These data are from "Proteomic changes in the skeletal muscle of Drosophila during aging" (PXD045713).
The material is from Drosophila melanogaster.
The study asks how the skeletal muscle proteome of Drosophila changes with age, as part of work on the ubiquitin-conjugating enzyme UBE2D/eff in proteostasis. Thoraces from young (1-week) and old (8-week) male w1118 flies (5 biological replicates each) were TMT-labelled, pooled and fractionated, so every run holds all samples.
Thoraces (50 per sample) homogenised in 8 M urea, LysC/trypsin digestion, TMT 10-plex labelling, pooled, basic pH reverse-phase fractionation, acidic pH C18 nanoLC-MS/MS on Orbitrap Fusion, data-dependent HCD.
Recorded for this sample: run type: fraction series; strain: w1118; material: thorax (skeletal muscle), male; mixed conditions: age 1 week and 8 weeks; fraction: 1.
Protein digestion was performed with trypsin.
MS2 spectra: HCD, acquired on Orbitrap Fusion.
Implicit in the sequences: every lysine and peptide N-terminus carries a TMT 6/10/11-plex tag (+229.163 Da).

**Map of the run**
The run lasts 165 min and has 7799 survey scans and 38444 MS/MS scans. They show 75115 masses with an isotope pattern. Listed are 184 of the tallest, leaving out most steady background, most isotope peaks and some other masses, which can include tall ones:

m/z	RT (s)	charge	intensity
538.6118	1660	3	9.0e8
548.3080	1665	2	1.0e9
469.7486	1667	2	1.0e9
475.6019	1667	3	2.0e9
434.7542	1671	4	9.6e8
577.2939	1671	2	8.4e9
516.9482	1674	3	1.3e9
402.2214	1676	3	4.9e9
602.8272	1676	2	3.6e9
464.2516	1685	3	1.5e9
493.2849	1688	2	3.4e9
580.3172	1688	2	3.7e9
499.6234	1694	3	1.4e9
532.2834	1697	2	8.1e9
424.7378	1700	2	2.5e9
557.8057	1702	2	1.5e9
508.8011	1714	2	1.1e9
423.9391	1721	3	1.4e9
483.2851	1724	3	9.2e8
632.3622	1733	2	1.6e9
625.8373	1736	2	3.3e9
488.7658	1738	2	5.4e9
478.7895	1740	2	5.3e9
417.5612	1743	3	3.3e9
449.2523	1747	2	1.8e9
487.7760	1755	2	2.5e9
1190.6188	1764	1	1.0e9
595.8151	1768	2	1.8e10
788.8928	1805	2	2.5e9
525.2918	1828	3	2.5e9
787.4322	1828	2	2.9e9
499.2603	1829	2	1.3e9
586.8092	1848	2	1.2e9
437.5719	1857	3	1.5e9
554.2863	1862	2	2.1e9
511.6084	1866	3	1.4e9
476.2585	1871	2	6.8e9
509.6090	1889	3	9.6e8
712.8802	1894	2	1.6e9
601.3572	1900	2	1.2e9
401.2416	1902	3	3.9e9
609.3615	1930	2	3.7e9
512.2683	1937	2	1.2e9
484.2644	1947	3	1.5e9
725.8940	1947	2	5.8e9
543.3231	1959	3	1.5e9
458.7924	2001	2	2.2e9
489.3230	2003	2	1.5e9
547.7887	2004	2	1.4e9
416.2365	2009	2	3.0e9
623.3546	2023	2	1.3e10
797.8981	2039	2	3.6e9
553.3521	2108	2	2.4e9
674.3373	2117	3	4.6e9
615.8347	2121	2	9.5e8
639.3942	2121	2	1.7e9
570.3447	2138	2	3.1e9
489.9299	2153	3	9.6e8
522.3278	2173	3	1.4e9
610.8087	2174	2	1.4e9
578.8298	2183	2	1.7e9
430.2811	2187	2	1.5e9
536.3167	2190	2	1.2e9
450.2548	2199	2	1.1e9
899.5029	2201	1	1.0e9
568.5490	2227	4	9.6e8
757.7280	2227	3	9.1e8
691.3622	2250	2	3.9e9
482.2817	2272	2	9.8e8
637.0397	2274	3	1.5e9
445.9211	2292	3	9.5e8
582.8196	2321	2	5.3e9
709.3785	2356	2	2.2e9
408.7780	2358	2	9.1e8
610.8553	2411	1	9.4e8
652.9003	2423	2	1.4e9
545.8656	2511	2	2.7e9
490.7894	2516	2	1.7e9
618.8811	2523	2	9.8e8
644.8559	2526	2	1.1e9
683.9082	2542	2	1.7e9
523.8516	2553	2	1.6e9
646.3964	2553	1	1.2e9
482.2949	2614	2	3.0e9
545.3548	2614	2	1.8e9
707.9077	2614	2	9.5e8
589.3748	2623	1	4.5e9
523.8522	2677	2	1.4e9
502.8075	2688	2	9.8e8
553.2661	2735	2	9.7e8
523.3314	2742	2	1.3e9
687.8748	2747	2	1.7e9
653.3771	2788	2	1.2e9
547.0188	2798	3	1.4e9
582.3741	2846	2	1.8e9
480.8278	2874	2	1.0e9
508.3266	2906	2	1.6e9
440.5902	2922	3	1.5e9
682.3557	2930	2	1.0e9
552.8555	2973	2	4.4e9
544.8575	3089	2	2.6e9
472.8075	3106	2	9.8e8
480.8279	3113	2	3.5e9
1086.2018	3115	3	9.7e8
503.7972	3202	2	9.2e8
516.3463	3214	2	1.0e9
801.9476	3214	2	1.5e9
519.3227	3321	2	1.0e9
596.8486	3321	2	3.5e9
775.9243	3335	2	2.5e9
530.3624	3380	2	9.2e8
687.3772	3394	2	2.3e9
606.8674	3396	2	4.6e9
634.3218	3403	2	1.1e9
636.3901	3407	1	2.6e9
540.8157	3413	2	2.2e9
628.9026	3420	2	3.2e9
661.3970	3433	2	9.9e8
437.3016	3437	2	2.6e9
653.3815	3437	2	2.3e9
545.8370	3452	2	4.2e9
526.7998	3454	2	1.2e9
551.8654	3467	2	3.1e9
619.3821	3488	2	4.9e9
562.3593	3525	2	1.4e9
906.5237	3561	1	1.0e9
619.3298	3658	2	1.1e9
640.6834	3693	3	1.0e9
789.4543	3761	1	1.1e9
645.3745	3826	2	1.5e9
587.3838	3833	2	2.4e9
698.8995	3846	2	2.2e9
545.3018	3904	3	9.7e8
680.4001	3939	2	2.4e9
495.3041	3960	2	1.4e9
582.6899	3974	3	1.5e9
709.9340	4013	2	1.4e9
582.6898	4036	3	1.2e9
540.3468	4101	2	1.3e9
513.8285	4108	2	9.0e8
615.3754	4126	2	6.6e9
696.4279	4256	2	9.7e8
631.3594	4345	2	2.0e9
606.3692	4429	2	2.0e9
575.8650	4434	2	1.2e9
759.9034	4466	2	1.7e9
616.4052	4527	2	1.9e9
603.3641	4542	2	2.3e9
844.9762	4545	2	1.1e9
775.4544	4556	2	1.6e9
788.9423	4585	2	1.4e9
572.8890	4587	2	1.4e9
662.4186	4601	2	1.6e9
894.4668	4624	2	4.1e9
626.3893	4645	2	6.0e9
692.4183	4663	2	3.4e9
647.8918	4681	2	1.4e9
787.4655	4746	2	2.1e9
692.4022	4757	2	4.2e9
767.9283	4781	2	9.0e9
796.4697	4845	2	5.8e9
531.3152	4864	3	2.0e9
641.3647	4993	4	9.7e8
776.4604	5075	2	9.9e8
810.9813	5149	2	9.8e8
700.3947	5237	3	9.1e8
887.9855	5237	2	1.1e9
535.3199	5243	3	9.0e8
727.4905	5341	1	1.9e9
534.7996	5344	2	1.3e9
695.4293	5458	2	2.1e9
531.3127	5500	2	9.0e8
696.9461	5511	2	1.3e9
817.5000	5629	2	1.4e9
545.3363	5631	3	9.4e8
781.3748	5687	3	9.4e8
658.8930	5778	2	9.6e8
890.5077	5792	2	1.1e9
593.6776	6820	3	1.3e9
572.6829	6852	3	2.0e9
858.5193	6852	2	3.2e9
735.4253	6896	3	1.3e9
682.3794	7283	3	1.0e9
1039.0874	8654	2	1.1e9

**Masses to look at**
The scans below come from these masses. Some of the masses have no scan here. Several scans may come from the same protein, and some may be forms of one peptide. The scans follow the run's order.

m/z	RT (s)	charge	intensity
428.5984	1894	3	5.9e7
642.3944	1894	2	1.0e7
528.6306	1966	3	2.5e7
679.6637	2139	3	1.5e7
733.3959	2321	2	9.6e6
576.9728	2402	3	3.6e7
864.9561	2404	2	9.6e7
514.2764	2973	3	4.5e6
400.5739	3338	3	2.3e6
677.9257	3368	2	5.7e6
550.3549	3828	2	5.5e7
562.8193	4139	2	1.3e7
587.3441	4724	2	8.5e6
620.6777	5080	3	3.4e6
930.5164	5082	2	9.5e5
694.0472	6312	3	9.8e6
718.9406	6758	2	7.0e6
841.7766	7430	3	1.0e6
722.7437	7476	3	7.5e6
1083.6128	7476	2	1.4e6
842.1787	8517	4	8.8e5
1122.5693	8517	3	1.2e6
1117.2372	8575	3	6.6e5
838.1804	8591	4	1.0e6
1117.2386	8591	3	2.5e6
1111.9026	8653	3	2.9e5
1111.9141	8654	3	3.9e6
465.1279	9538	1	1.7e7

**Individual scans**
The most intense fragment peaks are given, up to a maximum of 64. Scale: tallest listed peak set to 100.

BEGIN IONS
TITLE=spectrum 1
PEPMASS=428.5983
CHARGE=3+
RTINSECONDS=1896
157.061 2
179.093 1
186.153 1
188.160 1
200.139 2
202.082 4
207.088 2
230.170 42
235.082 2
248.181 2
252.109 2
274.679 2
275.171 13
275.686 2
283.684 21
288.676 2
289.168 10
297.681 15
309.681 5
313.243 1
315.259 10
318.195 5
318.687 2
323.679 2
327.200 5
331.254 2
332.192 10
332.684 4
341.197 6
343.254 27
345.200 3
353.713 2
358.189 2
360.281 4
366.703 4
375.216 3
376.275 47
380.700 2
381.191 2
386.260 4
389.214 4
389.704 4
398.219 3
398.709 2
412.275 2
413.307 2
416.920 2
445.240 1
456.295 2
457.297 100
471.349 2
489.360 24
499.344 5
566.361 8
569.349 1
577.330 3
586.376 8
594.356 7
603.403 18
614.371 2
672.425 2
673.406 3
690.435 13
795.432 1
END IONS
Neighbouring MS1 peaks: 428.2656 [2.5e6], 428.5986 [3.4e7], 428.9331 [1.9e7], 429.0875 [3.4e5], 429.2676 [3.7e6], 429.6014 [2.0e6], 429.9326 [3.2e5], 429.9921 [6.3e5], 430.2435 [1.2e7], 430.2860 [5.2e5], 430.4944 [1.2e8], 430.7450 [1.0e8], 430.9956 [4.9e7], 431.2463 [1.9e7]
Proposed sequence: LNHSNLK 99%
Annotation: 202.082 int. SN | 230.170 tag ion | 252.109 int. NH | 288.676 b3-H2O(2+) | 289.168 b3-NH3(2+) | 297.681 b3(2+) | 315.259 a1 | 332.192 b4-H2O(2+) | 332.684 b4-NH3(2+) | 341.197 b4(2+) | 343.254 b1 | 376.275 y1 | 389.214 b5-H2O(2+) | 389.704 b5-NH3(2+) | 398.219 b5(2+) | 457.297 b2 | 471.349 y2-H2O | 489.360 y2 | 566.361 a3 | 577.330 b3-NH3 | 586.376 y3-NH3 | 594.356 b3 | 603.403 y3 | 672.425 y4-H2O | 673.406 y4-NH3 | 690.435 y4 | 795.432 b5

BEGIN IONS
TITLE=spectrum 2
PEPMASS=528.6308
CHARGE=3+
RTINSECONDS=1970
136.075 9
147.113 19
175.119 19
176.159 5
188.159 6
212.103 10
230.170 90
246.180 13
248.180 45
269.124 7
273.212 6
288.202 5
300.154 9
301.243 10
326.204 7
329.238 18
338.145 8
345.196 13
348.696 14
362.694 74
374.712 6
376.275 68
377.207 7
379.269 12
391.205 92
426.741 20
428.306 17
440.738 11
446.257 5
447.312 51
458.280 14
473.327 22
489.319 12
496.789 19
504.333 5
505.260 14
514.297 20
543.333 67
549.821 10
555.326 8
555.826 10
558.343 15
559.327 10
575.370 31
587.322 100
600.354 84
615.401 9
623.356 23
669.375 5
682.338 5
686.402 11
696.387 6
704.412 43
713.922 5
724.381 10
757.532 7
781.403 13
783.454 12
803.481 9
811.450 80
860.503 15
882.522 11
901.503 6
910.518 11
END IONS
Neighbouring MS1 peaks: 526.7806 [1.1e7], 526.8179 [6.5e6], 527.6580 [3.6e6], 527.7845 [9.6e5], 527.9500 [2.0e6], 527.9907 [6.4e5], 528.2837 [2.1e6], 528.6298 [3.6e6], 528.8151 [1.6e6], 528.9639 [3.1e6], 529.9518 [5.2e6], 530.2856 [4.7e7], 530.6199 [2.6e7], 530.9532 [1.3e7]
Proposed sequence: DLEHGVEQAK 99%
Annotation: 230.170 tag ion | 345.196 b1 | 362.694 b4(2+) | 376.275 y1 | 391.205 b5(2+) | 440.738 b6(2+) | 447.312 y2 | 458.280 b2 | 505.260 b7(2+) | 558.343 y3-NH3 | 559.327 a3 | 575.370 y3 | 587.322 b3 | 686.402 y4-H2O | 696.387 a4 | 704.412 y4 | 724.381 b4 | 781.403 b5 | 803.481 y5 | 860.503 y6

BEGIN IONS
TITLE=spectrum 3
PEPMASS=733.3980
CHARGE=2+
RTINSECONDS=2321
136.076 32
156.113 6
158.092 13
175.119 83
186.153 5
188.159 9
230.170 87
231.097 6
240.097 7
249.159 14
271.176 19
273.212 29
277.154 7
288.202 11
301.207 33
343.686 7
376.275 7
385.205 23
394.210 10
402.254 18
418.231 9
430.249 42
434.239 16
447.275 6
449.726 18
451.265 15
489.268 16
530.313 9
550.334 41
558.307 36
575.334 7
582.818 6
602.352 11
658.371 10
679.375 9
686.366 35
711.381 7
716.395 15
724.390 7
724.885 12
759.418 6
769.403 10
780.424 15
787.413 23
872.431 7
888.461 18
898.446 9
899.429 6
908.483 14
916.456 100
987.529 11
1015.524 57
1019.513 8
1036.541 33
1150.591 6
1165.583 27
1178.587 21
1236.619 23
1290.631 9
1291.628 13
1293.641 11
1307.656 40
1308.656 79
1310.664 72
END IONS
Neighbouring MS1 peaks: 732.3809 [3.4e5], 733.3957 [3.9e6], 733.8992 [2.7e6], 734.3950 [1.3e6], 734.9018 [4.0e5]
Proposed sequence: AEQQTEVYLR 99%
Annotation: 136.076 immonium Y | 158.092 y1-NH3 | 175.119 y1 | 230.170 tag ion | 231.097 int. TE | 249.159 int. YL-CO | 271.176 y2-NH3 | 273.212 a1 | 277.154 int. YL | 288.202 y2 | 301.207 b1 | 402.254 a2 | 430.249 b2 | 434.239 y3-NH3 | 451.265 y3 | 530.313 a3 | 550.334 y4 | 558.307 b3 | 658.371 a4 | 679.375 y5 | 686.366 b4 | 724.390 parent-H2O(2+) | 724.885 parent-NH3(2+) | 759.418 a5 | 769.403 b5-H2O | 780.424 y6 | 787.413 b5 | 888.461 a6 | 898.446 b6-H2O | 899.429 b6-NH3 | 908.483 y7 | 916.456 b6 | 987.529 a7 | 1015.524 b7 | 1019.513 y8-NH3 | 1036.541 y8 | 1150.591 a8 | 1165.583 y9 | 1178.587 b8

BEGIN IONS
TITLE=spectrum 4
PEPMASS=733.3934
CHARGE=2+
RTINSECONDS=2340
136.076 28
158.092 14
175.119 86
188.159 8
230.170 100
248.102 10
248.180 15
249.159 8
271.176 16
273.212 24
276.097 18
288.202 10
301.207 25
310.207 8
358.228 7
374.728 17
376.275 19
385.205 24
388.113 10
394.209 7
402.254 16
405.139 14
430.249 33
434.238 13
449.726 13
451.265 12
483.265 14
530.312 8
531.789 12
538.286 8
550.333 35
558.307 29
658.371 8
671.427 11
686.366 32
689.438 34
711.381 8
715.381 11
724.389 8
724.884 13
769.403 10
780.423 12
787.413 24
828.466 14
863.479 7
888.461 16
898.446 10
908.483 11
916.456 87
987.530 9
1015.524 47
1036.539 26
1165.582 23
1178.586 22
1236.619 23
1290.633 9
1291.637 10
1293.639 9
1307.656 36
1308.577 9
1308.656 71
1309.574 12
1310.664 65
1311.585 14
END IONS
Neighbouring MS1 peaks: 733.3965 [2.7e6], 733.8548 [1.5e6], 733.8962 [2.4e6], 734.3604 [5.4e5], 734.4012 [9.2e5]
Same precursor as scan 3 and at about the same time. The peaks in common include that scan's y1, y2, y3, y4, y6, y7, y8 and y9.
Proposed sequence: AEQQTEVYLR 99%
Annotation: 136.076 immonium Y | 158.092 y1-NH3 | 175.119 y1 | 230.170 tag ion | 271.176 y2-NH3 | 273.212 a1 | 288.202 y2 | 301.207 b1 | 402.254 a2 | 430.249 b2 | 434.238 y3-NH3 | 451.265 y3 | 530.312 a3 | 550.333 y4 | 558.307 b3 | 658.371 a4 | 686.366 b4 | 724.389 parent-H2O(2+) | 724.884 parent-NH3(2+) | 769.403 b5-H2O | 780.423 y6 | 787.413 b5 | 888.461 a6 | 898.446 b6-H2O | 908.483 y7 | 916.456 b6 | 987.530 a7 | 1015.524 b7 | 1036.539 y8 | 1165.582 y9 | 1178.586 b8

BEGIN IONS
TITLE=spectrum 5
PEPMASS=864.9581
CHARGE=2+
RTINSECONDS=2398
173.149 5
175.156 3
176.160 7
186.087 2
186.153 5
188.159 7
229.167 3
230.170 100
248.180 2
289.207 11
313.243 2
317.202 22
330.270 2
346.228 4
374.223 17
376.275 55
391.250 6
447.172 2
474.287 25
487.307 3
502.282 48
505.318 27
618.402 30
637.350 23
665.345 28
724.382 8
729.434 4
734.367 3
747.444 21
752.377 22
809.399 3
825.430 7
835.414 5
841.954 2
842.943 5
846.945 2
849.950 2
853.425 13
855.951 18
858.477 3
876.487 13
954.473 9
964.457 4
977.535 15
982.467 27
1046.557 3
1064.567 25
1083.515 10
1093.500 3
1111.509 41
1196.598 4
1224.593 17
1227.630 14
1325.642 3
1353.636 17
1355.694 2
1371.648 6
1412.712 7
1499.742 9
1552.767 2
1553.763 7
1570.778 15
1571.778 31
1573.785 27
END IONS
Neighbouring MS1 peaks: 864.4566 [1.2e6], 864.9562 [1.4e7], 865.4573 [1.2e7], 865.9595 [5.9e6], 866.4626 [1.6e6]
Proposed sequence: SGQYSTEELEK 99%
Annotation: 186.087 int. GQ | 230.170 tag ion | 289.207 a1 | 317.202 b1 | 346.228 a2 | 374.223 b2 | 376.275 y1 | 447.172 int. STEE | 474.287 a3 | 487.307 y2-H2O | 502.282 b3 | 505.318 y2 | 618.402 y3 | 637.350 a4 | 665.345 b4 | 724.382 a5 | 729.434 y4-H2O | 734.367 b5-H2O | 747.444 y4 | 752.377 b5 | 825.430 a6 | 835.414 b6-H2O | 853.425 b6 | 855.951 parent-H2O(2+) | 858.477 y5-H2O | 876.487 y5 | 954.473 a7 | 964.457 b7-H2O | 977.535 y6 | 982.467 b7 | 1046.557 y7-H2O | 1064.567 y7 | 1083.515 a8 | 1093.500 b8-H2O | 1111.509 b8 | 1196.598 a9 | 1224.593 b9 | 1227.630 y8 | 1325.642 a10 | 1353.636 b10 | 1355.694 y9 | 1412.712 y10

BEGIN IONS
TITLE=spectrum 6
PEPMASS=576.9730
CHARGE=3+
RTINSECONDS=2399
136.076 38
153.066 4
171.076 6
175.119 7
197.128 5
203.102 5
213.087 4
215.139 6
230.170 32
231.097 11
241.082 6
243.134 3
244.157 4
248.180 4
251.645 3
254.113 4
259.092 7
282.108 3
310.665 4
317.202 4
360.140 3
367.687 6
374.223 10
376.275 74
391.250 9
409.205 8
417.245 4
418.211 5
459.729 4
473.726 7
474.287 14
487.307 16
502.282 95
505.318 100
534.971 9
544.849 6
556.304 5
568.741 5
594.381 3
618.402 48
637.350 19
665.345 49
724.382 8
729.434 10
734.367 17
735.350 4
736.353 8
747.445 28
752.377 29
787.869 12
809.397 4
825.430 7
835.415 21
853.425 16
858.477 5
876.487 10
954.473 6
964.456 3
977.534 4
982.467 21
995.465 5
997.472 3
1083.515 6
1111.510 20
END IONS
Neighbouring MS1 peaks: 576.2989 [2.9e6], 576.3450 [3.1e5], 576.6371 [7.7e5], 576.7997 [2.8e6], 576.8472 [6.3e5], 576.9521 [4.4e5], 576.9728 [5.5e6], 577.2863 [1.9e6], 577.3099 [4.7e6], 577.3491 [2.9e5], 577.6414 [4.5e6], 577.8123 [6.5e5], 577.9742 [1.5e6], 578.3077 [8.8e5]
The same neutral mass as scan 5, in a different charge state and at about the same time. Shared peaks include scan 5's b7, b8, y1, y2, y3, y4, y5 and y6.
Proposed sequence: SGQYSTEELEK 99%
Annotation: 136.076 immonium Y | 203.102 int. TE-CO | 213.087 int. TE-H2O | 215.139 int. EL-CO | 230.170 tag ion | 231.097 int. TE | 241.082 int. EE-H2O | 243.134 int. EL | 244.157 y2-H2O(2+) | 259.092 int. EE | 317.202 b1 | 360.140 int. TEE | 374.223 b2 | 376.275 y1 | 474.287 a3 | 487.307 y2-H2O | 502.282 b3 | 505.318 y2 | 618.402 y3 | 637.350 a4 | 665.345 b4 | 724.382 a5 | 729.434 y4-H2O | 734.367 b5-H2O | 735.350 b5-NH3 | 747.445 y4 | 752.377 b5 | 825.430 a6 | 835.415 b6-H2O | 853.425 b6 | 858.477 y5-H2O | 876.487 y5 | 954.473 a7 | 964.456 b7-H2O | 977.534 y6 | 982.467 b7 | 1083.515 a8 | 1111.510 b8

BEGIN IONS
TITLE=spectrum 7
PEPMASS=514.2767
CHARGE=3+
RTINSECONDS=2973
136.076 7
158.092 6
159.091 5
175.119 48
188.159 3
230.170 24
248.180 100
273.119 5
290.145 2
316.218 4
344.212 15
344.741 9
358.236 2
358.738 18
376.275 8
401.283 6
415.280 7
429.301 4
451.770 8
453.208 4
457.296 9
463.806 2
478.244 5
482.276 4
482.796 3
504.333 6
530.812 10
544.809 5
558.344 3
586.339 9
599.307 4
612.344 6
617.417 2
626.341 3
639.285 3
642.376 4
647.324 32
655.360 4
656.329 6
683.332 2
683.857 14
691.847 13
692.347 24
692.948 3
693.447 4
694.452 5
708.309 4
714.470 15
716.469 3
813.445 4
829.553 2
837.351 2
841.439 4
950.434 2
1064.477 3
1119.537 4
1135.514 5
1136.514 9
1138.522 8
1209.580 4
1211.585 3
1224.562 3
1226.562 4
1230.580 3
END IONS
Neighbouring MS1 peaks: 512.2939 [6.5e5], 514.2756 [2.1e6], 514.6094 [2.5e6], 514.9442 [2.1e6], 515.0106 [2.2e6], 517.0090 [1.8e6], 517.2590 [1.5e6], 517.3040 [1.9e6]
Proposed sequence: NLENM[Oxidation]NFGK 40%
Annotation: 230.170 tag ion | 316.218 a1 | 344.212 b1 | 376.275 y1 | 429.301 a2 | 457.296 b2 | 478.244 y6(2+) | 558.344 a3 | 586.339 b3 | 599.307 y8(2+) | 841.439 y5

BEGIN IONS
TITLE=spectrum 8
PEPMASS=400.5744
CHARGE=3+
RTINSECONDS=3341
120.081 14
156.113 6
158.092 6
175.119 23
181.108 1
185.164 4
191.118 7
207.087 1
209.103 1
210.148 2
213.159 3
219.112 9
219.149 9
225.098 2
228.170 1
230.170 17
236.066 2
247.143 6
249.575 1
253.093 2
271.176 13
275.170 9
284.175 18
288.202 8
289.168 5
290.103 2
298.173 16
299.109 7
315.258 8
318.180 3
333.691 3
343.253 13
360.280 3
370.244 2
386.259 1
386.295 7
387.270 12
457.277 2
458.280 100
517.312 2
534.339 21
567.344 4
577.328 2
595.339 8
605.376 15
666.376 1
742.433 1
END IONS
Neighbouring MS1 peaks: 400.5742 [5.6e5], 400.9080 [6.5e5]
Proposed sequence: IDHAFVLR 99%
Annotation: 120.081 immonium F | 158.092 y1-NH3 | 175.119 y1 | 181.108 int. HA-CO | 185.164 int. VL-CO | 191.118 int. AF-CO | 209.103 int. HA | 213.159 int. VL | 219.112 int. AF | 219.149 int. FV-CO | 225.098 int. DH-CO | 230.170 tag ion | 247.143 int. FV | 253.093 int. DH | 271.176 y2-NH3 | 288.202 y2 | 289.168 b3-H2O(2+) | 298.173 b3(2+) | 315.258 a1 | 318.180 int. AFV | 333.691 b4(2+) | 343.253 b1 | 370.244 y3-NH3 | 387.270 y3 | 458.280 b2 | 517.312 y4-NH3 | 534.339 y4 | 567.344 a3 | 577.328 b3-H2O | 595.339 b3 | 605.376 y5 | 666.376 b4 | 742.433 y6

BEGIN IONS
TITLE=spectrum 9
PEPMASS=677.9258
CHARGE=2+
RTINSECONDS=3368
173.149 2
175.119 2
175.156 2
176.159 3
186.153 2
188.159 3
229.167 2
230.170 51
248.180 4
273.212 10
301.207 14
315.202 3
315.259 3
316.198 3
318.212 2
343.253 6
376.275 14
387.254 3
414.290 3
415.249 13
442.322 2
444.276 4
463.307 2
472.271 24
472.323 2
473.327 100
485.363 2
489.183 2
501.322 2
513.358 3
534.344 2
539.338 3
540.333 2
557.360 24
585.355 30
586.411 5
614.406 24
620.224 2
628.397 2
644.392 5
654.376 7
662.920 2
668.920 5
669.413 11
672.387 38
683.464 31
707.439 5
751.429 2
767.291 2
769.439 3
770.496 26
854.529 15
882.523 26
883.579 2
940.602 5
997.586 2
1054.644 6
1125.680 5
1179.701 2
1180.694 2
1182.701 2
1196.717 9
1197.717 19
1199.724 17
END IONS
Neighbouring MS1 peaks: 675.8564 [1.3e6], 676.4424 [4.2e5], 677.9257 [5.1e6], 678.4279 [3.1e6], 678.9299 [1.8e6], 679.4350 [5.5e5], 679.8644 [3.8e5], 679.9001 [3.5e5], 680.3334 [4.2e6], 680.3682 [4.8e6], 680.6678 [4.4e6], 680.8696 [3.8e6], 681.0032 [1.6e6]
Proposed sequence: ANGISPLPK 99%
Annotation: 230.170 tag ion | 273.212 a1 | 301.207 b1 | 376.275 y1 | 387.254 a2 | 415.249 b2 | 444.276 a3 | 472.271 b3 | 473.327 y2 | 557.360 a4 | 585.355 b4 | 586.411 y3 | 644.392 a5 | 654.376 b5-H2O | 668.920 parent-H2O(2+) | 669.413 parent-NH3(2+) | 672.387 b5 | 683.464 y4 | 751.429 b6-H2O | 769.439 b6 | 770.496 y5 | 854.529 a7 | 882.523 b7 | 883.579 y6 | 940.602 y7 | 1054.644 y8

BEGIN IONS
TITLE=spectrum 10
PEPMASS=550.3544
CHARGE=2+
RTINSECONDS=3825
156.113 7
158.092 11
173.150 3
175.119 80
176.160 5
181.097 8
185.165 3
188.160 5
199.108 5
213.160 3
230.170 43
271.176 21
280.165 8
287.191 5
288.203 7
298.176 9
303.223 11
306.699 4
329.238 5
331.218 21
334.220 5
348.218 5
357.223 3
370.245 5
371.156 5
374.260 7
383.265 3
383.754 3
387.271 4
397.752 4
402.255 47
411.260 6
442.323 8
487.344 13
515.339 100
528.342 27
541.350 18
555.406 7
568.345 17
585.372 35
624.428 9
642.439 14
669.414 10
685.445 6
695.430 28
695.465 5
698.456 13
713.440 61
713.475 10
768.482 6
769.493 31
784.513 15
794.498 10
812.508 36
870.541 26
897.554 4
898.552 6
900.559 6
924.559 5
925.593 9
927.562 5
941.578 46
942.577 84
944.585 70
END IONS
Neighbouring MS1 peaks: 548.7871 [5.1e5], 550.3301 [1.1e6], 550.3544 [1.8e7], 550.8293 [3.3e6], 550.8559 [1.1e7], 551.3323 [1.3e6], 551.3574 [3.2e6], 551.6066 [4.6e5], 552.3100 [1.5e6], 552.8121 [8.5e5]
Proposed sequence: TALPTVLR 99%
Annotation: 158.092 y1-NH3 | 175.119 y1 | 181.097 int. PT-H2O | 185.165 int. VL-CO | 199.108 int. PT | 213.160 int. VL | 230.170 tag ion | 271.176 y2-NH3 | 280.165 int. PTV-H2O | 288.203 y2 | 298.176 int. PTV | 303.223 a1 | 331.218 b1 | 370.245 y3-NH3 | 374.260 a2 | 387.271 y3 | 402.255 b2 | 411.260 int. LPTV | 487.344 a3 | 515.339 b3 | 541.350 parent-H2O(2+) | 568.345 y5-NH3 | 585.372 y5 | 685.445 a5 | 695.430 b5-H2O | 698.456 y6 | 713.440 b5 | 769.493 y7 | 784.513 a6 | 794.498 b6-H2O | 812.508 b6 | 925.593 b7

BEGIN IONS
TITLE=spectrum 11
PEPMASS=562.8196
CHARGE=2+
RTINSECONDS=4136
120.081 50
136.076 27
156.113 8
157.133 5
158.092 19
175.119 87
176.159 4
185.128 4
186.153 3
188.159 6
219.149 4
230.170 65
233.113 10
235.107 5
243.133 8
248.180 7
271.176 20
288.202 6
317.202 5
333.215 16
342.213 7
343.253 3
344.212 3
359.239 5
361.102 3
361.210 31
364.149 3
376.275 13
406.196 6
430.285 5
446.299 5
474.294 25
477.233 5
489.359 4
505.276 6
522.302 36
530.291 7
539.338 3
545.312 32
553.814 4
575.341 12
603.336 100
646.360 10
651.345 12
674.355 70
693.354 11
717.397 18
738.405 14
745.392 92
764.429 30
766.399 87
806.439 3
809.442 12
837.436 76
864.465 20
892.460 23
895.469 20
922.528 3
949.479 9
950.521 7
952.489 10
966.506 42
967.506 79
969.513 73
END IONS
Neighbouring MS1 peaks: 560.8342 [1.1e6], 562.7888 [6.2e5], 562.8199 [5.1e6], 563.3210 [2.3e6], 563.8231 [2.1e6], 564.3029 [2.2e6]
Proposed sequence: MLEYALR 99%
Annotation: 136.076 immonium Y | 157.133 int. AL-CO | 158.092 y1-NH3 | 175.119 y1 | 185.128 int. AL | 230.170 tag ion | 235.107 int. YA | 243.133 int. LE | 271.176 y2-NH3 | 288.202 y2 | 333.215 a1 | 342.213 y3-NH3 | 359.239 y3 | 361.210 b1 | 364.149 int. EYA | 406.196 int. LEY | 446.299 a2 | 474.294 b2 | 477.233 int. LEYA | 505.276 y4-NH3 | 522.302 y4 | 553.814 parent-H2O(2+) | 575.341 a3 | 603.336 b3 | 651.345 y5 | 738.405 a4 | 764.429 y6 | 766.399 b4 | 809.442 a5 | 837.436 b5 | 922.528 a6 | 950.521 b6

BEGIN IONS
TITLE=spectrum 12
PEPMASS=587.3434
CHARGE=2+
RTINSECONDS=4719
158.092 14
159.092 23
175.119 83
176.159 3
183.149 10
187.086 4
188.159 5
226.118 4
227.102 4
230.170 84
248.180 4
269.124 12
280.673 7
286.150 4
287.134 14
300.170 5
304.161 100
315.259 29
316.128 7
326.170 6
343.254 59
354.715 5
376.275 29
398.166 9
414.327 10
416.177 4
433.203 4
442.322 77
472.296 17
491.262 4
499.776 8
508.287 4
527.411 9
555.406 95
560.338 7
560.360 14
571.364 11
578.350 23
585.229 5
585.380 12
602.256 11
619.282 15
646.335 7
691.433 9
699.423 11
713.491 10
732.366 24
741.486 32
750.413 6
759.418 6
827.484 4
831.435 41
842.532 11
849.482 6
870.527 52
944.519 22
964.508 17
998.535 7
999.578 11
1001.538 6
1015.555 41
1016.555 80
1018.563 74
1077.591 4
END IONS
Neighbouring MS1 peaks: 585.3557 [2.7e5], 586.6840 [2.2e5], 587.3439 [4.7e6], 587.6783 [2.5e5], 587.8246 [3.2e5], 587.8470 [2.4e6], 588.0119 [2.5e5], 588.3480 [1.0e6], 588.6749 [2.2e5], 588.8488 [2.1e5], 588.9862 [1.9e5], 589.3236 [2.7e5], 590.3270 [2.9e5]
Proposed sequence: LVIWEER 99%
Annotation: 158.092 y1-NH3 | 159.092 immonium W | 175.119 y1 | 230.170 tag ion | 286.150 y2-H2O | 287.134 y2-NH3 | 300.170 int. IW | 304.161 y2 | 315.259 a1 | 316.128 int. WE | 343.254 b1 | 414.327 a2 | 416.177 y3-NH3 | 433.203 y3 | 442.322 b2 | 527.411 a3 | 555.406 b3 | 602.256 y4-NH3 | 619.282 y4 | 713.491 a4 | 732.366 y5 | 741.486 b4 | 831.435 y6 | 842.532 a5 | 870.527 b5 | 999.578 b6

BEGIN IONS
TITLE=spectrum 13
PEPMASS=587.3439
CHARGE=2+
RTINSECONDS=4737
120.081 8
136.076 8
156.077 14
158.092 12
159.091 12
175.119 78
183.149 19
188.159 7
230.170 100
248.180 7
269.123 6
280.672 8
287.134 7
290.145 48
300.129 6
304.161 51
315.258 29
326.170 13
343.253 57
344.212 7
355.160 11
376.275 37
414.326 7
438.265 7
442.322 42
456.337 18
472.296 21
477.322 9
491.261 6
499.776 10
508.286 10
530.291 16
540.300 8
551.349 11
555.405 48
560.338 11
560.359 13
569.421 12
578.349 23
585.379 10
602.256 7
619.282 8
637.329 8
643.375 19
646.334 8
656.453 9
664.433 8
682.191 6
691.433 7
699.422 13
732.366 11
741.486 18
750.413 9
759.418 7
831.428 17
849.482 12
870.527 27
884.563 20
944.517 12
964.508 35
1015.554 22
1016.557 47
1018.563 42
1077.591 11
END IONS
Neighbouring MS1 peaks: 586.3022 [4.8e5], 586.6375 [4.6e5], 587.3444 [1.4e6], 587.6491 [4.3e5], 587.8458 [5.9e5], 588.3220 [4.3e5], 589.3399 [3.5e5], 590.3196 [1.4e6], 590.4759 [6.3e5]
Same precursor as scan 12 and at about the same time. Recurring here: scan 12's b3, b4, b5, y1, y2, y4, y5 and y6.
Proposed sequence: LVIWEER 99%
Annotation: 158.092 y1-NH3 | 159.091 immonium W | 175.119 y1 | 230.170 tag ion | 287.134 y2-NH3 | 304.161 y2 | 315.258 a1 | 343.253 b1 | 414.326 a2 | 442.322 b2 | 555.405 b3 | 602.256 y4-NH3 | 619.282 y4 | 732.366 y5 | 741.486 b4 | 831.428 y6 | 870.527 b5

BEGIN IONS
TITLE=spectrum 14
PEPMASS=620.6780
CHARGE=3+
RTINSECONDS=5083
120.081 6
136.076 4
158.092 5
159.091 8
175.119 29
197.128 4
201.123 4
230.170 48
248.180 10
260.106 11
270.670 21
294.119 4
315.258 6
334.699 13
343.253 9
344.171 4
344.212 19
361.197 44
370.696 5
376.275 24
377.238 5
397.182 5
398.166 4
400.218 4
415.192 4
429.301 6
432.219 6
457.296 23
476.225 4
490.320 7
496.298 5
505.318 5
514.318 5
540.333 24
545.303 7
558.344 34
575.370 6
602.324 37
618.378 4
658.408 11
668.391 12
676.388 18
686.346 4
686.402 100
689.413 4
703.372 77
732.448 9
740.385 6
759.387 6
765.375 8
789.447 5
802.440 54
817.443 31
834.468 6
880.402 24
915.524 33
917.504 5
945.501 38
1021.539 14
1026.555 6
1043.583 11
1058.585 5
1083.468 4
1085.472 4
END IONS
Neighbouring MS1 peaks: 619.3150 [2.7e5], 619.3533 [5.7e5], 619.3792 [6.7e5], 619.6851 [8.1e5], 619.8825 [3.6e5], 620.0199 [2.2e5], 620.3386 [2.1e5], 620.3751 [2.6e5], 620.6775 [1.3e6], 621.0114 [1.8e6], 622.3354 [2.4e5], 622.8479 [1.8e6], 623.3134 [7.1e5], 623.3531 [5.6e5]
Proposed sequence: NLTQMQLVTGLQER 99%
Annotation: 158.092 y1-NH3 | 175.119 y1 | 201.123 int. VT | 230.170 tag ion | 260.106 int. QM | 344.212 b1 | 400.218 int. TGLQ | 415.192 y3-NH3 | 429.301 a2 | 432.219 y3 | 457.296 b2 | 540.333 b3-H2O | 545.303 y4 | 558.344 b3 | 602.324 y5 | 658.408 a4 | 668.391 b4-H2O | 686.346 y6-NH3 | 686.402 b4 | 703.372 y6 | 789.447 a5 | 802.440 y7 | 817.443 b5 | 915.524 y8 | 917.504 a6 | 945.501 b6 | 1026.555 y9-NH3 | 1043.583 y9 | 1058.585 b7

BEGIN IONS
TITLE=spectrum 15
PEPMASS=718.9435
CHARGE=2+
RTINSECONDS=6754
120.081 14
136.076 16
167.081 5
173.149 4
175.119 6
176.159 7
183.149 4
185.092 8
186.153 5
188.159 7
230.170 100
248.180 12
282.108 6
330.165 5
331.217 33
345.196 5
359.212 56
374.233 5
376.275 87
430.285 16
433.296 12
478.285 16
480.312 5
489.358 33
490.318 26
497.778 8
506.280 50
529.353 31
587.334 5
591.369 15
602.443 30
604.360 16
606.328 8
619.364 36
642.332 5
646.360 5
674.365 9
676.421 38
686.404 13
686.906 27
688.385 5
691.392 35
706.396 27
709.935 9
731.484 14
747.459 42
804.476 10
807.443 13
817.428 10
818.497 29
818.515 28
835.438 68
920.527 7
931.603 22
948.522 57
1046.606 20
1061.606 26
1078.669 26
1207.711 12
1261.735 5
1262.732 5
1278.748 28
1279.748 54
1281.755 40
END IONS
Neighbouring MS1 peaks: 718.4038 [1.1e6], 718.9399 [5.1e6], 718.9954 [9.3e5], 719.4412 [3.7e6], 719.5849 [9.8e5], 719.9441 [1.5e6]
Proposed sequence: EFLSELIK 99%
Annotation: 120.081 immonium F | 230.170 tag ion | 330.165 int. LSE | 331.217 a1 | 359.212 b1 | 376.275 y1 | 478.285 a2 | 489.358 y2 | 506.280 b2 | 591.369 a3 | 602.443 y3 | 619.364 b3 | 688.385 b4-H2O | 706.396 b4 | 709.935 parent-H2O(2+) | 731.484 y4 | 807.443 a5 | 817.428 b5-H2O | 818.515 y5 | 835.438 b5 | 920.527 a6 | 931.603 y6 | 948.522 b6 | 1061.606 b7 | 1078.669 y7

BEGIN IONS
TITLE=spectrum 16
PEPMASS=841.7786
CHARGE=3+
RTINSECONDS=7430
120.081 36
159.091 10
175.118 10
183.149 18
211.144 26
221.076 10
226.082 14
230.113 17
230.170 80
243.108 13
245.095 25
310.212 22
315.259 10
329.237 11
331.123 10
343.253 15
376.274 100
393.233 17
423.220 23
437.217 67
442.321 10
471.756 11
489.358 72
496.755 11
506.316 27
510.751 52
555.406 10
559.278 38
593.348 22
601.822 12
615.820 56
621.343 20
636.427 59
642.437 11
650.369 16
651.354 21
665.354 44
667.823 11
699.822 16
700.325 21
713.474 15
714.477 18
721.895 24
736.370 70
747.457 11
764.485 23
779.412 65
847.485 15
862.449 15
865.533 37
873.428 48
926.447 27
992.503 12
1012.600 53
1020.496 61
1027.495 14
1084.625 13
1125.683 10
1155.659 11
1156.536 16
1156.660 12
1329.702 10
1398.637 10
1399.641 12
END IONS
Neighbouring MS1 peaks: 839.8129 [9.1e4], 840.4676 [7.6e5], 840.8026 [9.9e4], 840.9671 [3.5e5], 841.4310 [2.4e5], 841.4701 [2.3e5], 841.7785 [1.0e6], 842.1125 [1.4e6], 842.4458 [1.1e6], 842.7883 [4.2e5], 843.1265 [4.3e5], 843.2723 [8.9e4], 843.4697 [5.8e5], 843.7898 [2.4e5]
Proposed sequence: YLSGEM[Oxidation]TENQIFTQFLK 99%
Annotation: 120.081 immonium F | 230.170 tag ion | 376.274 y1 | 393.233 b1 | 489.358 y2 | 506.316 b2 | 593.348 b3 | 636.427 y3 | 650.369 b4 | 747.457 y4-NH3 | 764.485 y4 | 779.412 b5 | 862.449 b6-CH4SO | 865.533 y5 | 926.447 b6 | 1012.600 y6 | 1027.495 b7 | 1125.683 y7 | 1156.536 b8 | 1398.637 b10 | 1399.641 b10 13C

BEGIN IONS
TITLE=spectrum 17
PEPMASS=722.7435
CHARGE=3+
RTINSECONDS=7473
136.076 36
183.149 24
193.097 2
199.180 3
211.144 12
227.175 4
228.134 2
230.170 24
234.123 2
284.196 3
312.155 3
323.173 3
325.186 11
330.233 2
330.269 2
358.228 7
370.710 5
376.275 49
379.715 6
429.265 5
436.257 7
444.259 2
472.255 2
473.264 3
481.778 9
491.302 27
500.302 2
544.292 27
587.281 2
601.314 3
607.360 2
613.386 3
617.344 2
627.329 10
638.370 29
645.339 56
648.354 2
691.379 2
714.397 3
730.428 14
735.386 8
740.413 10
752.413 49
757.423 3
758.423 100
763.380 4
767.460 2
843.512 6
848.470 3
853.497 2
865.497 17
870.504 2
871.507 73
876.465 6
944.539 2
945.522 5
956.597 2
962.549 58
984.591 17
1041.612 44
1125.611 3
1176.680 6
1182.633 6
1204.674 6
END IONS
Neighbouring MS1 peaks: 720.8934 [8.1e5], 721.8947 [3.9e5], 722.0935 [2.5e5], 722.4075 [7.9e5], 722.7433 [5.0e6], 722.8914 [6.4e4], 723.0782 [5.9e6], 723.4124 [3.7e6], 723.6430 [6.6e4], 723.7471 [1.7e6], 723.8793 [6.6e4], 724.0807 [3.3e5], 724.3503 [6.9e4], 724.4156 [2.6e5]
Proposed sequence: QADTILLGYPLNFDK 99%
Annotation: 136.076 immonium Y | 183.149 int. PL-CO | 199.180 int. IL-CO | 211.144 int. PL | 227.175 int. IL | 228.134 int. LN | 230.170 tag ion | 284.196 int. LLG | 325.186 int. PLN | 330.233 a1 | 358.228 b1 | 376.275 y1 | 429.265 b2 | 472.255 int. PLNF | 473.264 y6-NH3(2+) | 481.778 y6(2+) | 491.302 y2 | 544.292 b3 | 587.281 int. PLNFD | 617.344 a4 | 627.329 b4-H2O | 638.370 y3 | 645.339 b4 | 730.428 a5 | 735.386 y4-NH3 | 740.413 b5-H2O | 752.413 y4 | 758.423 b5 | 843.512 a6 | 848.470 y5-NH3 | 853.497 b6-H2O | 865.497 y5 | 871.507 b6 | 944.539 y6-H2O | 945.522 y6-NH3 | 956.597 a7 | 962.549 y6 | 984.591 b7 | 1041.612 b8 | 1125.611 y7 | 1176.680 a9 | 1182.633 y8 | 1204.674 b9

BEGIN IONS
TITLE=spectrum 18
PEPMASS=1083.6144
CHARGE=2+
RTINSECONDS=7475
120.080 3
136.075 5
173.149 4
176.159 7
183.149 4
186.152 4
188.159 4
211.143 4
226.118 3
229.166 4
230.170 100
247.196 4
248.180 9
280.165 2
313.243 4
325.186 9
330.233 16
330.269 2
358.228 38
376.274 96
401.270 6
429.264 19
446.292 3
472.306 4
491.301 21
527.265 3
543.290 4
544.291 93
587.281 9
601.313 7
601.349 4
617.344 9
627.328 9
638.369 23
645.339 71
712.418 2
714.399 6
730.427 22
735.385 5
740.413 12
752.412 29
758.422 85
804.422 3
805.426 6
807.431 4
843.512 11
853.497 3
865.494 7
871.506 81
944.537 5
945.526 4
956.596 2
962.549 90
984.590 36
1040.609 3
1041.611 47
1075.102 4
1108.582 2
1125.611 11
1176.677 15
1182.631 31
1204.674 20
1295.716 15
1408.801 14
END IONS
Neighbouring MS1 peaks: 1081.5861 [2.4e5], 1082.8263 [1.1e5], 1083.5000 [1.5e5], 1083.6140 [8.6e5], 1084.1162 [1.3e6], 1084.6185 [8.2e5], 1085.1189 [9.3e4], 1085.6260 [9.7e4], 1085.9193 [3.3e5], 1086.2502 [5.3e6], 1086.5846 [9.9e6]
Same neutral mass as scan 17, in a different charge state and at about the same time. The peaks in common include scan 17's y1, y2, y3, y4, y5, y6, y7 and y8.
Proposed sequence: QADTILLGYPLNFDK 99%
Annotation: 120.080 immonium F | 136.075 immonium Y | 183.149 int. PL-CO | 211.143 int. PL | 230.170 tag ion | 325.186 int. PLN | 330.233 a1 | 358.228 b1 | 376.274 y1 | 401.270 a2 | 429.264 b2 | 491.301 y2 | 527.265 b3-NH3 | 544.291 b3 | 587.281 int. PLNFD | 617.344 a4 | 627.328 b4-H2O | 638.369 y3 | 645.339 b4 | 730.427 a5 | 735.385 y4-NH3 | 740.413 b5-H2O | 752.412 y4 | 758.422 b5 | 843.512 a6 | 853.497 b6-H2O | 865.494 y5 | 871.506 b6 | 944.537 y6-H2O | 945.526 y6-NH3 | 956.596 a7 | 962.549 y6 | 984.590 b7 | 1041.611 b8 | 1075.102 parent-NH3(2+) | 1108.582 y7-NH3 | 1125.611 y7 | 1176.677 a9 | 1182.631 y8 | 1204.674 b9 | 1295.716 y9 | 1408.801 y10

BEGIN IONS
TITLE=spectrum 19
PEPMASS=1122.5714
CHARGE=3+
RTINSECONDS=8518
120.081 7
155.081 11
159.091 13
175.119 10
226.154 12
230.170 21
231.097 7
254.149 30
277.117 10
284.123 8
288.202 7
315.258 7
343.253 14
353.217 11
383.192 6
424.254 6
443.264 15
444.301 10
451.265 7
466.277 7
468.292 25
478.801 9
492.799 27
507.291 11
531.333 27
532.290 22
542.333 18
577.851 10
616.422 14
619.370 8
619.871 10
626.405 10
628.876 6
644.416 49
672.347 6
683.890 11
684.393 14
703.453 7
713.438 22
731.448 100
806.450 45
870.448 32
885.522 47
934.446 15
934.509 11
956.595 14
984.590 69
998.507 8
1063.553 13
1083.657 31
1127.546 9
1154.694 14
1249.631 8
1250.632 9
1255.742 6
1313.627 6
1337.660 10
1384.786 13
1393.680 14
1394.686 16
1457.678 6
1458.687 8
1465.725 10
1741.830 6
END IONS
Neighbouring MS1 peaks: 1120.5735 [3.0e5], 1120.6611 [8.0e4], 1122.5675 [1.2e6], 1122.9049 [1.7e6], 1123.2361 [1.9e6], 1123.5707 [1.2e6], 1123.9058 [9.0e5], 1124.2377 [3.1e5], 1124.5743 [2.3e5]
Proposed sequence: ITSISPGVVATEIFEAGSWEQPTGM[Oxidation]PM[Oxidation]LR 99%
Annotation: 120.081 immonium F | 155.081 int. PG | 159.091 immonium W | 175.119 y1 | 230.170 tag ion | 231.097 int. TE | 254.149 int. PGV | 277.117 int. FE | 288.202 y2 | 315.258 a1 | 343.253 b1 | 353.217 int. PGVV | 424.254 int. PGVVA | 444.301 b2 | 468.292 y4-CH4SO | 531.333 b3 | 532.290 y4 | 616.422 a4 | 626.405 b4-H2O | 644.416 b4 | 672.347 y6-CH4SO | 703.453 a5 | 713.438 b5-H2O | 731.448 b5 | 870.448 y8-CH4SO | 885.522 b7 | 934.446 y8 | 956.595 a8 | 984.590 b8 | 998.507 y9-CH4SO | 1083.657 b9 | 1127.546 y10-CH4SO | 1154.694 b10 | 1255.742 b11 | 1313.627 y11-CH4SO | 1384.786 b12 | 1457.678 y13-CH4SO | 1458.687 y13-CH4SO 13C

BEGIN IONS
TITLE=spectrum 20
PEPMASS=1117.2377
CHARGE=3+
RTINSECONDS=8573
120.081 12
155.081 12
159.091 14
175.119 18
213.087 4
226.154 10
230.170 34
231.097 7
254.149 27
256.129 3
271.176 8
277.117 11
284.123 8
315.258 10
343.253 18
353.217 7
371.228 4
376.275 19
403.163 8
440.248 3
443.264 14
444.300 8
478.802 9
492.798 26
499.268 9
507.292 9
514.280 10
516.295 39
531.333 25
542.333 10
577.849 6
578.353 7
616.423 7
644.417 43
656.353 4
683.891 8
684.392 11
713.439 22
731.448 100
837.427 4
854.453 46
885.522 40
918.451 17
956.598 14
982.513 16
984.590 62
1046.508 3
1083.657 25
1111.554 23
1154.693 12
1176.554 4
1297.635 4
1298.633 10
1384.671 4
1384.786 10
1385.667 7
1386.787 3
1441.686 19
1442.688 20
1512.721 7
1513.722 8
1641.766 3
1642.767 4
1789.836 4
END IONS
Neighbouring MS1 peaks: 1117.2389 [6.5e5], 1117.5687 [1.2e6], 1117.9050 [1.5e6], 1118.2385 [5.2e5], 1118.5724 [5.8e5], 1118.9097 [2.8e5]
Relative to scan 19, this peptide measures about 16.00 Da lighter. The peaks in common include that scan's b4, b5, b7, b8, b9, b10, b12 and y1. Moved by the same mass: that scan's y4 to 516.295, y8 to 918.451.
Proposed sequence: ITSISPGVVATEIFEAGSWEQPTGM[Oxidation]PMLR 99%
Annotation: 120.081 immonium F | 155.081 int. PG | 159.091 immonium W | 175.119 y1 | 213.087 int. TE-H2O | 230.170 tag ion | 231.097 int. TE | 254.149 int. PGV | 256.129 int. PTG | 271.176 y2-NH3 | 277.117 int. FE | 315.258 a1 | 343.253 b1 | 353.217 int. PGVV | 371.228 int. VVAT | 403.163 int. SWE | 444.300 b2 | 499.268 y4-NH3 | 516.295 y4 | 531.333 b3 | 616.423 a4 | 644.417 b4 | 656.353 y6-CH4SO | 713.439 b5-H2O | 731.448 b5 | 854.453 y8-CH4SO | 885.522 b7 | 918.451 y8 | 956.598 a8 | 982.513 y9-CH4SO | 984.590 b8 | 1046.508 y9 | 1083.657 b9 | 1111.554 parent-NH3(3+) | 1154.693 b10 | 1297.635 y11-CH4SO | 1384.671 y12-CH4SO | 1384.786 b12 | 1441.686 y13-CH4SO | 1442.688 y13-CH4SO 13C | 1512.721 y14-CH4SO | 1513.722 y14-CH4SO 13C | 1641.766 y15-CH4SO | 1642.767 y15-CH4SO 13C

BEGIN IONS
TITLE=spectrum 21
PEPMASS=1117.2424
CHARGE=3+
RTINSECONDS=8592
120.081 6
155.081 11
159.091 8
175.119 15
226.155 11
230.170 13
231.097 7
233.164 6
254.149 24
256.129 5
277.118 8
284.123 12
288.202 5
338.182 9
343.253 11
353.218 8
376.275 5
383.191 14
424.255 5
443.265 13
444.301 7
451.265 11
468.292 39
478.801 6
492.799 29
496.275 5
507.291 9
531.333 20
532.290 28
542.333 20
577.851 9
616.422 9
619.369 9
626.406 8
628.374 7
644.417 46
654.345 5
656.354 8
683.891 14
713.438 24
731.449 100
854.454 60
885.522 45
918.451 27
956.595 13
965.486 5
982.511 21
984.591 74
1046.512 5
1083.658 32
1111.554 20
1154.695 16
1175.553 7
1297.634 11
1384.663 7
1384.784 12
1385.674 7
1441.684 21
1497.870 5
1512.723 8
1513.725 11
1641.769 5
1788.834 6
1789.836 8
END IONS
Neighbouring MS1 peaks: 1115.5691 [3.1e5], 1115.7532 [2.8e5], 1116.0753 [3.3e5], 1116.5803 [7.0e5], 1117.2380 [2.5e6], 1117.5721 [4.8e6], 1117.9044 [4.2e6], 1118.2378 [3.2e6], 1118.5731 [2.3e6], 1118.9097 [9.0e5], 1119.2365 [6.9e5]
The same precursor as scan 20 and at about the same time. A modification may sit on another residue here, which would move the fragments between the two sites. Recurring here: that scan's b7, b8, b9, b10, b12, y1, y8 and y9.
Proposed sequence: ITSISPGVVATEIFEAGSWEQPTGMPM[Oxidation]LR 95%
Annotation: 120.081 immonium F | 155.081 int. PG | 159.091 immonium W | 175.119 y1 | 230.170 tag ion | 231.097 int. TE | 254.149 int. PGV | 256.129 int. PTG | 277.118 int. FE | 288.202 y2 | 343.253 b1 | 353.218 int. PGVV | 424.255 int. PGVVA | 444.301 b2 | 468.292 y4-CH4SO | 531.333 b3 | 532.290 y4 | 616.422 a4 | 626.406 b4-H2O | 644.417 b4 | 656.354 y6-CH4SO | 713.438 b5-H2O | 731.449 b5 | 854.454 y8-CH4SO | 885.522 b7 | 918.451 y8 | 956.595 a8 | 982.511 y9-CH4SO | 984.591 b8 | 1046.512 y9 | 1083.658 b9 | 1111.554 parent-NH3(3+) | 1154.695 b10 | 1175.553 y10 | 1297.634 y11-CH4SO | 1384.663 y12-CH4SO | 1384.784 b12 | 1385.674 y12-CH4SO 13C | 1441.684 y13-CH4SO | 1497.870 b13 | 1512.723 y14-CH4SO | 1513.725 y14-CH4SO 13C | 1641.769 y15-CH4SO | 1788.834 y16-CH4SO | 1789.836 y16-CH4SO 13C

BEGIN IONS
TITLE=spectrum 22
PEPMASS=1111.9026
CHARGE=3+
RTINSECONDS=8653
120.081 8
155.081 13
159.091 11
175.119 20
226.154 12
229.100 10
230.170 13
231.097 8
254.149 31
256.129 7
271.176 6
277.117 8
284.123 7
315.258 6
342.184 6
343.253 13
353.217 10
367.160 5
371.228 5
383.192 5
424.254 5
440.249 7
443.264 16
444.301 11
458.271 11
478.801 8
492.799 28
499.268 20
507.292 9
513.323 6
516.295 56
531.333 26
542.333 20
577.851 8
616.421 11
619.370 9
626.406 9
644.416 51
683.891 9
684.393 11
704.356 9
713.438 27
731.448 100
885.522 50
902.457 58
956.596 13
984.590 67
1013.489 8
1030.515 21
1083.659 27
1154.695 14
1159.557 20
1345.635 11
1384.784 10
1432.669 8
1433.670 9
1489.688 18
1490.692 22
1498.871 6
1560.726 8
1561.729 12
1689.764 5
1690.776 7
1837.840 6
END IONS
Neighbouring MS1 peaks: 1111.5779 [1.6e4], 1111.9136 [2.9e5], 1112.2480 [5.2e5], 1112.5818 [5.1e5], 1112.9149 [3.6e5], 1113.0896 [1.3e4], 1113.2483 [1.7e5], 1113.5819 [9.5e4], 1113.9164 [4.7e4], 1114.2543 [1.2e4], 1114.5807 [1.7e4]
Against scan 20, this peptide measures about 16.01 Da lighter. The peaks in common include scan 20's b5, b7, b8, b9, b10, b12, y1 and y4. Shifted by that mass: scan 20's y8 to 902.457, y9 to 1030.515.
Proposed sequence: ITSISPGVVATEIFEAGSWEQPTGMPMLR 99%
Annotation: 120.081 immonium F | 155.081 int. PG | 159.091 immonium W | 175.119 y1 | 229.100 int. MP | 230.170 tag ion | 231.097 int. TE | 254.149 int. PGV | 256.129 int. PTG | 271.176 y2-NH3 | 277.117 int. FE | 315.258 a1 | 342.184 int. PML | 343.253 b1 | 353.217 int. PGVV | 371.228 int. VVAT | 424.254 int. PGVVA | 444.301 b2 | 499.268 y4-NH3 | 513.323 b3-H2O | 516.295 y4 | 531.333 b3 | 616.421 a4 | 626.406 b4-H2O | 644.416 b4 | 704.356 y6 | 713.438 b5-H2O | 731.448 b5 | 885.522 b7 | 902.457 y8 | 956.596 a8 | 984.590 b8 | 1013.489 y9-NH3 | 1030.515 y9 | 1083.659 b9 | 1154.695 b10 | 1159.557 y10 | 1345.635 y11 | 1384.784 b12 | 1432.669 y12 | 1433.670 y12 13C | 1489.688 y13 | 1490.692 y13 13C | 1560.726 y14 | 1561.729 y14 13C | 1689.764 y15 | 1690.776 y15 13C

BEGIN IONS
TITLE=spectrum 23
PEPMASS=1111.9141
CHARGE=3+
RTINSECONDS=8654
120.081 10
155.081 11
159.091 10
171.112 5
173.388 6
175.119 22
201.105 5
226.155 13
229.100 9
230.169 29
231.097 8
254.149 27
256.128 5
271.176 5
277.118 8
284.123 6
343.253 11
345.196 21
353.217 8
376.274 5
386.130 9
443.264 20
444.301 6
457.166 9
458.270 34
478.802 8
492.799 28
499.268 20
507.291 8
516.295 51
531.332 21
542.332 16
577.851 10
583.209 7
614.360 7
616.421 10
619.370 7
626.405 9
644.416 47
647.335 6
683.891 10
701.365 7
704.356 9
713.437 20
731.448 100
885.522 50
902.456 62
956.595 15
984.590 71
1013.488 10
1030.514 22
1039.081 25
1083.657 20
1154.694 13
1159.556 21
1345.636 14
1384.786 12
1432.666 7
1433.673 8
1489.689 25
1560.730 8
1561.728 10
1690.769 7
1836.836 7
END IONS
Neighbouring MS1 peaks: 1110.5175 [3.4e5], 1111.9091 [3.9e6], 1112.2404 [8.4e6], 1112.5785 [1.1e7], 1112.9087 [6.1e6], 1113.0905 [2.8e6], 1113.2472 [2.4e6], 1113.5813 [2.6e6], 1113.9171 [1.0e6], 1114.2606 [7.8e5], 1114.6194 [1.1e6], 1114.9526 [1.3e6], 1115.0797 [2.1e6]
The same precursor as scan 22 and at about the same time. Shared peaks include that scan's y6, y8, y9, y10, y11, y12, y13 and y14.
Proposed sequence: ITSISPGVVATEIFEAGSWEQPTGMPMLR 90%
Annotation: 120.081 immonium F | 155.081 int. PG | 159.091 immonium W | 171.112 int. VA | 175.119 y1 | 201.105 int. MP-CO | 229.100 int. MP | 230.169 tag ion | 231.097 int. TE | 254.149 int. PGV | 256.128 int. PTG | 271.176 y2-NH3 | 277.118 int. FE | 343.253 b1 | 353.217 int. PGVV | 444.301 b2 | 499.268 y4-NH3 | 516.295 y4 | 531.332 b3 | 616.421 a4 | 626.405 b4-H2O | 644.416 b4 | 647.335 y5 | 704.356 y6 | 713.437 b5-H2O | 731.448 b5 | 885.522 b7 | 902.456 y8 | 956.595 a8 | 984.590 b8 | 1013.488 y9-NH3 | 1030.514 y9 | 1083.657 b9 | 1154.694 b10 | 1159.556 y10 | 1345.636 y11 | 1384.786 b12 | 1432.666 y12 | 1433.673 y12 13C | 1489.689 y13 | 1560.730 y14 | 1561.728 y14 13C | 1836.836 y16

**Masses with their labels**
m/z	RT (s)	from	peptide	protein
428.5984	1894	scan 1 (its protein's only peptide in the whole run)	LNHSNLK	GH27779p (Q9VQ52) (rests on one peptide)
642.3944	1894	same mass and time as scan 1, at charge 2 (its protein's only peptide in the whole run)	LNHSNLK	GH27779p (Q9VQ52) (rests on one peptide)
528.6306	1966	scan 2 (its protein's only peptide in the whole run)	DLEHGVEQAK	RE58741p (Q32KE8) (rests on one peptide)
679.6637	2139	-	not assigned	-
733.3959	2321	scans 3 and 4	AEQQTEVYLR	RE18590p (Q86P20)
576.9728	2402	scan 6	SGQYSTEELEK	LD05247p (Q7K2E1)
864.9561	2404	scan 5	SGQYSTEELEK	LD05247p (Q7K2E1)
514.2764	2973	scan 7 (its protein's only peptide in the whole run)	NLENM[Oxidation]NFGK (only a guess)	Pnn, if the peptide is right (rests on one peptide)
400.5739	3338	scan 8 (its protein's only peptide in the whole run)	IDHAFVLR	sturkopf (rests on one peptide)
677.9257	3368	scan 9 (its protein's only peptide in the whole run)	ANGISPLPK	vers (rests on one peptide)
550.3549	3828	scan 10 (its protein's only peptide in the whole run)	TALPTVLR	alc (rests on one peptide)
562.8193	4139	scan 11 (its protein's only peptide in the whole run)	MLEYALR	Cka (rests on one peptide)
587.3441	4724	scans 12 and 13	LVIWEER	RE18590p (Q86P20)
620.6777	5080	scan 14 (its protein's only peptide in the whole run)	NLTQMQLVTGLQER	fws (rests on one peptide)
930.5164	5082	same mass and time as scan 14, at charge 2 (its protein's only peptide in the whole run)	NLTQMQLVTGLQER	fws (rests on one peptide)
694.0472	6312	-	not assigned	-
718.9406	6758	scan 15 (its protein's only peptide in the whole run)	EFLSELIK	Ubiquitin-protein ligase E3C (Q9W196) (rests on one peptide)
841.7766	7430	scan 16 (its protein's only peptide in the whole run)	YLSGEM[Oxidation]TENQIFTQFLK	MIP06012p (Q9VG26) (rests on one peptide)
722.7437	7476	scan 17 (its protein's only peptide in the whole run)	QADTILLGYPLNFDK	MIP16835p1 (Q9VKD9) (rests on one peptide)
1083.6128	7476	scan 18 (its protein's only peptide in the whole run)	QADTILLGYPLNFDK	MIP16835p1 (Q9VKD9) (rests on one peptide)
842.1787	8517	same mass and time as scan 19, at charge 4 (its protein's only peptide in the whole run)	ITSISPGVVATEIFEAGSWEQPTGM[Oxidation]PM[Oxidation]LR	FOHSDR (rests on one peptide)
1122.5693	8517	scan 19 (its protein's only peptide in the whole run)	ITSISPGVVATEIFEAGSWEQPTGM[Oxidation]PM[Oxidation]LR	FOHSDR (rests on one peptide)
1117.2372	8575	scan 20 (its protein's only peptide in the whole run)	ITSISPGVVATEIFEAGSWEQPTGM[Oxidation]PMLR	FOHSDR (rests on one peptide)
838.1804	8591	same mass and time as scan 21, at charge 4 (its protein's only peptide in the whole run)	ITSISPGVVATEIFEAGSWEQPTGMPM[Oxidation]LR	FOHSDR (rests on one peptide)
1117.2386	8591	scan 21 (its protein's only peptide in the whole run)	ITSISPGVVATEIFEAGSWEQPTGMPM[Oxidation]LR	FOHSDR (rests on one peptide)
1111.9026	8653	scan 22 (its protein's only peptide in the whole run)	ITSISPGVVATEIFEAGSWEQPTGMPMLR	FOHSDR (rests on one peptide)
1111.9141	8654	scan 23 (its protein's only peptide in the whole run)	ITSISPGVVATEIFEAGSWEQPTGMPMLR	FOHSDR (rests on one peptide)
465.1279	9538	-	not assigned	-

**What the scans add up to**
- Scans 3, 4, 12 and 13: 2 peptides of RE18590p (CG13497, Q86P20). These scans cover residues 236-245 and 640-646 of its 987 residues.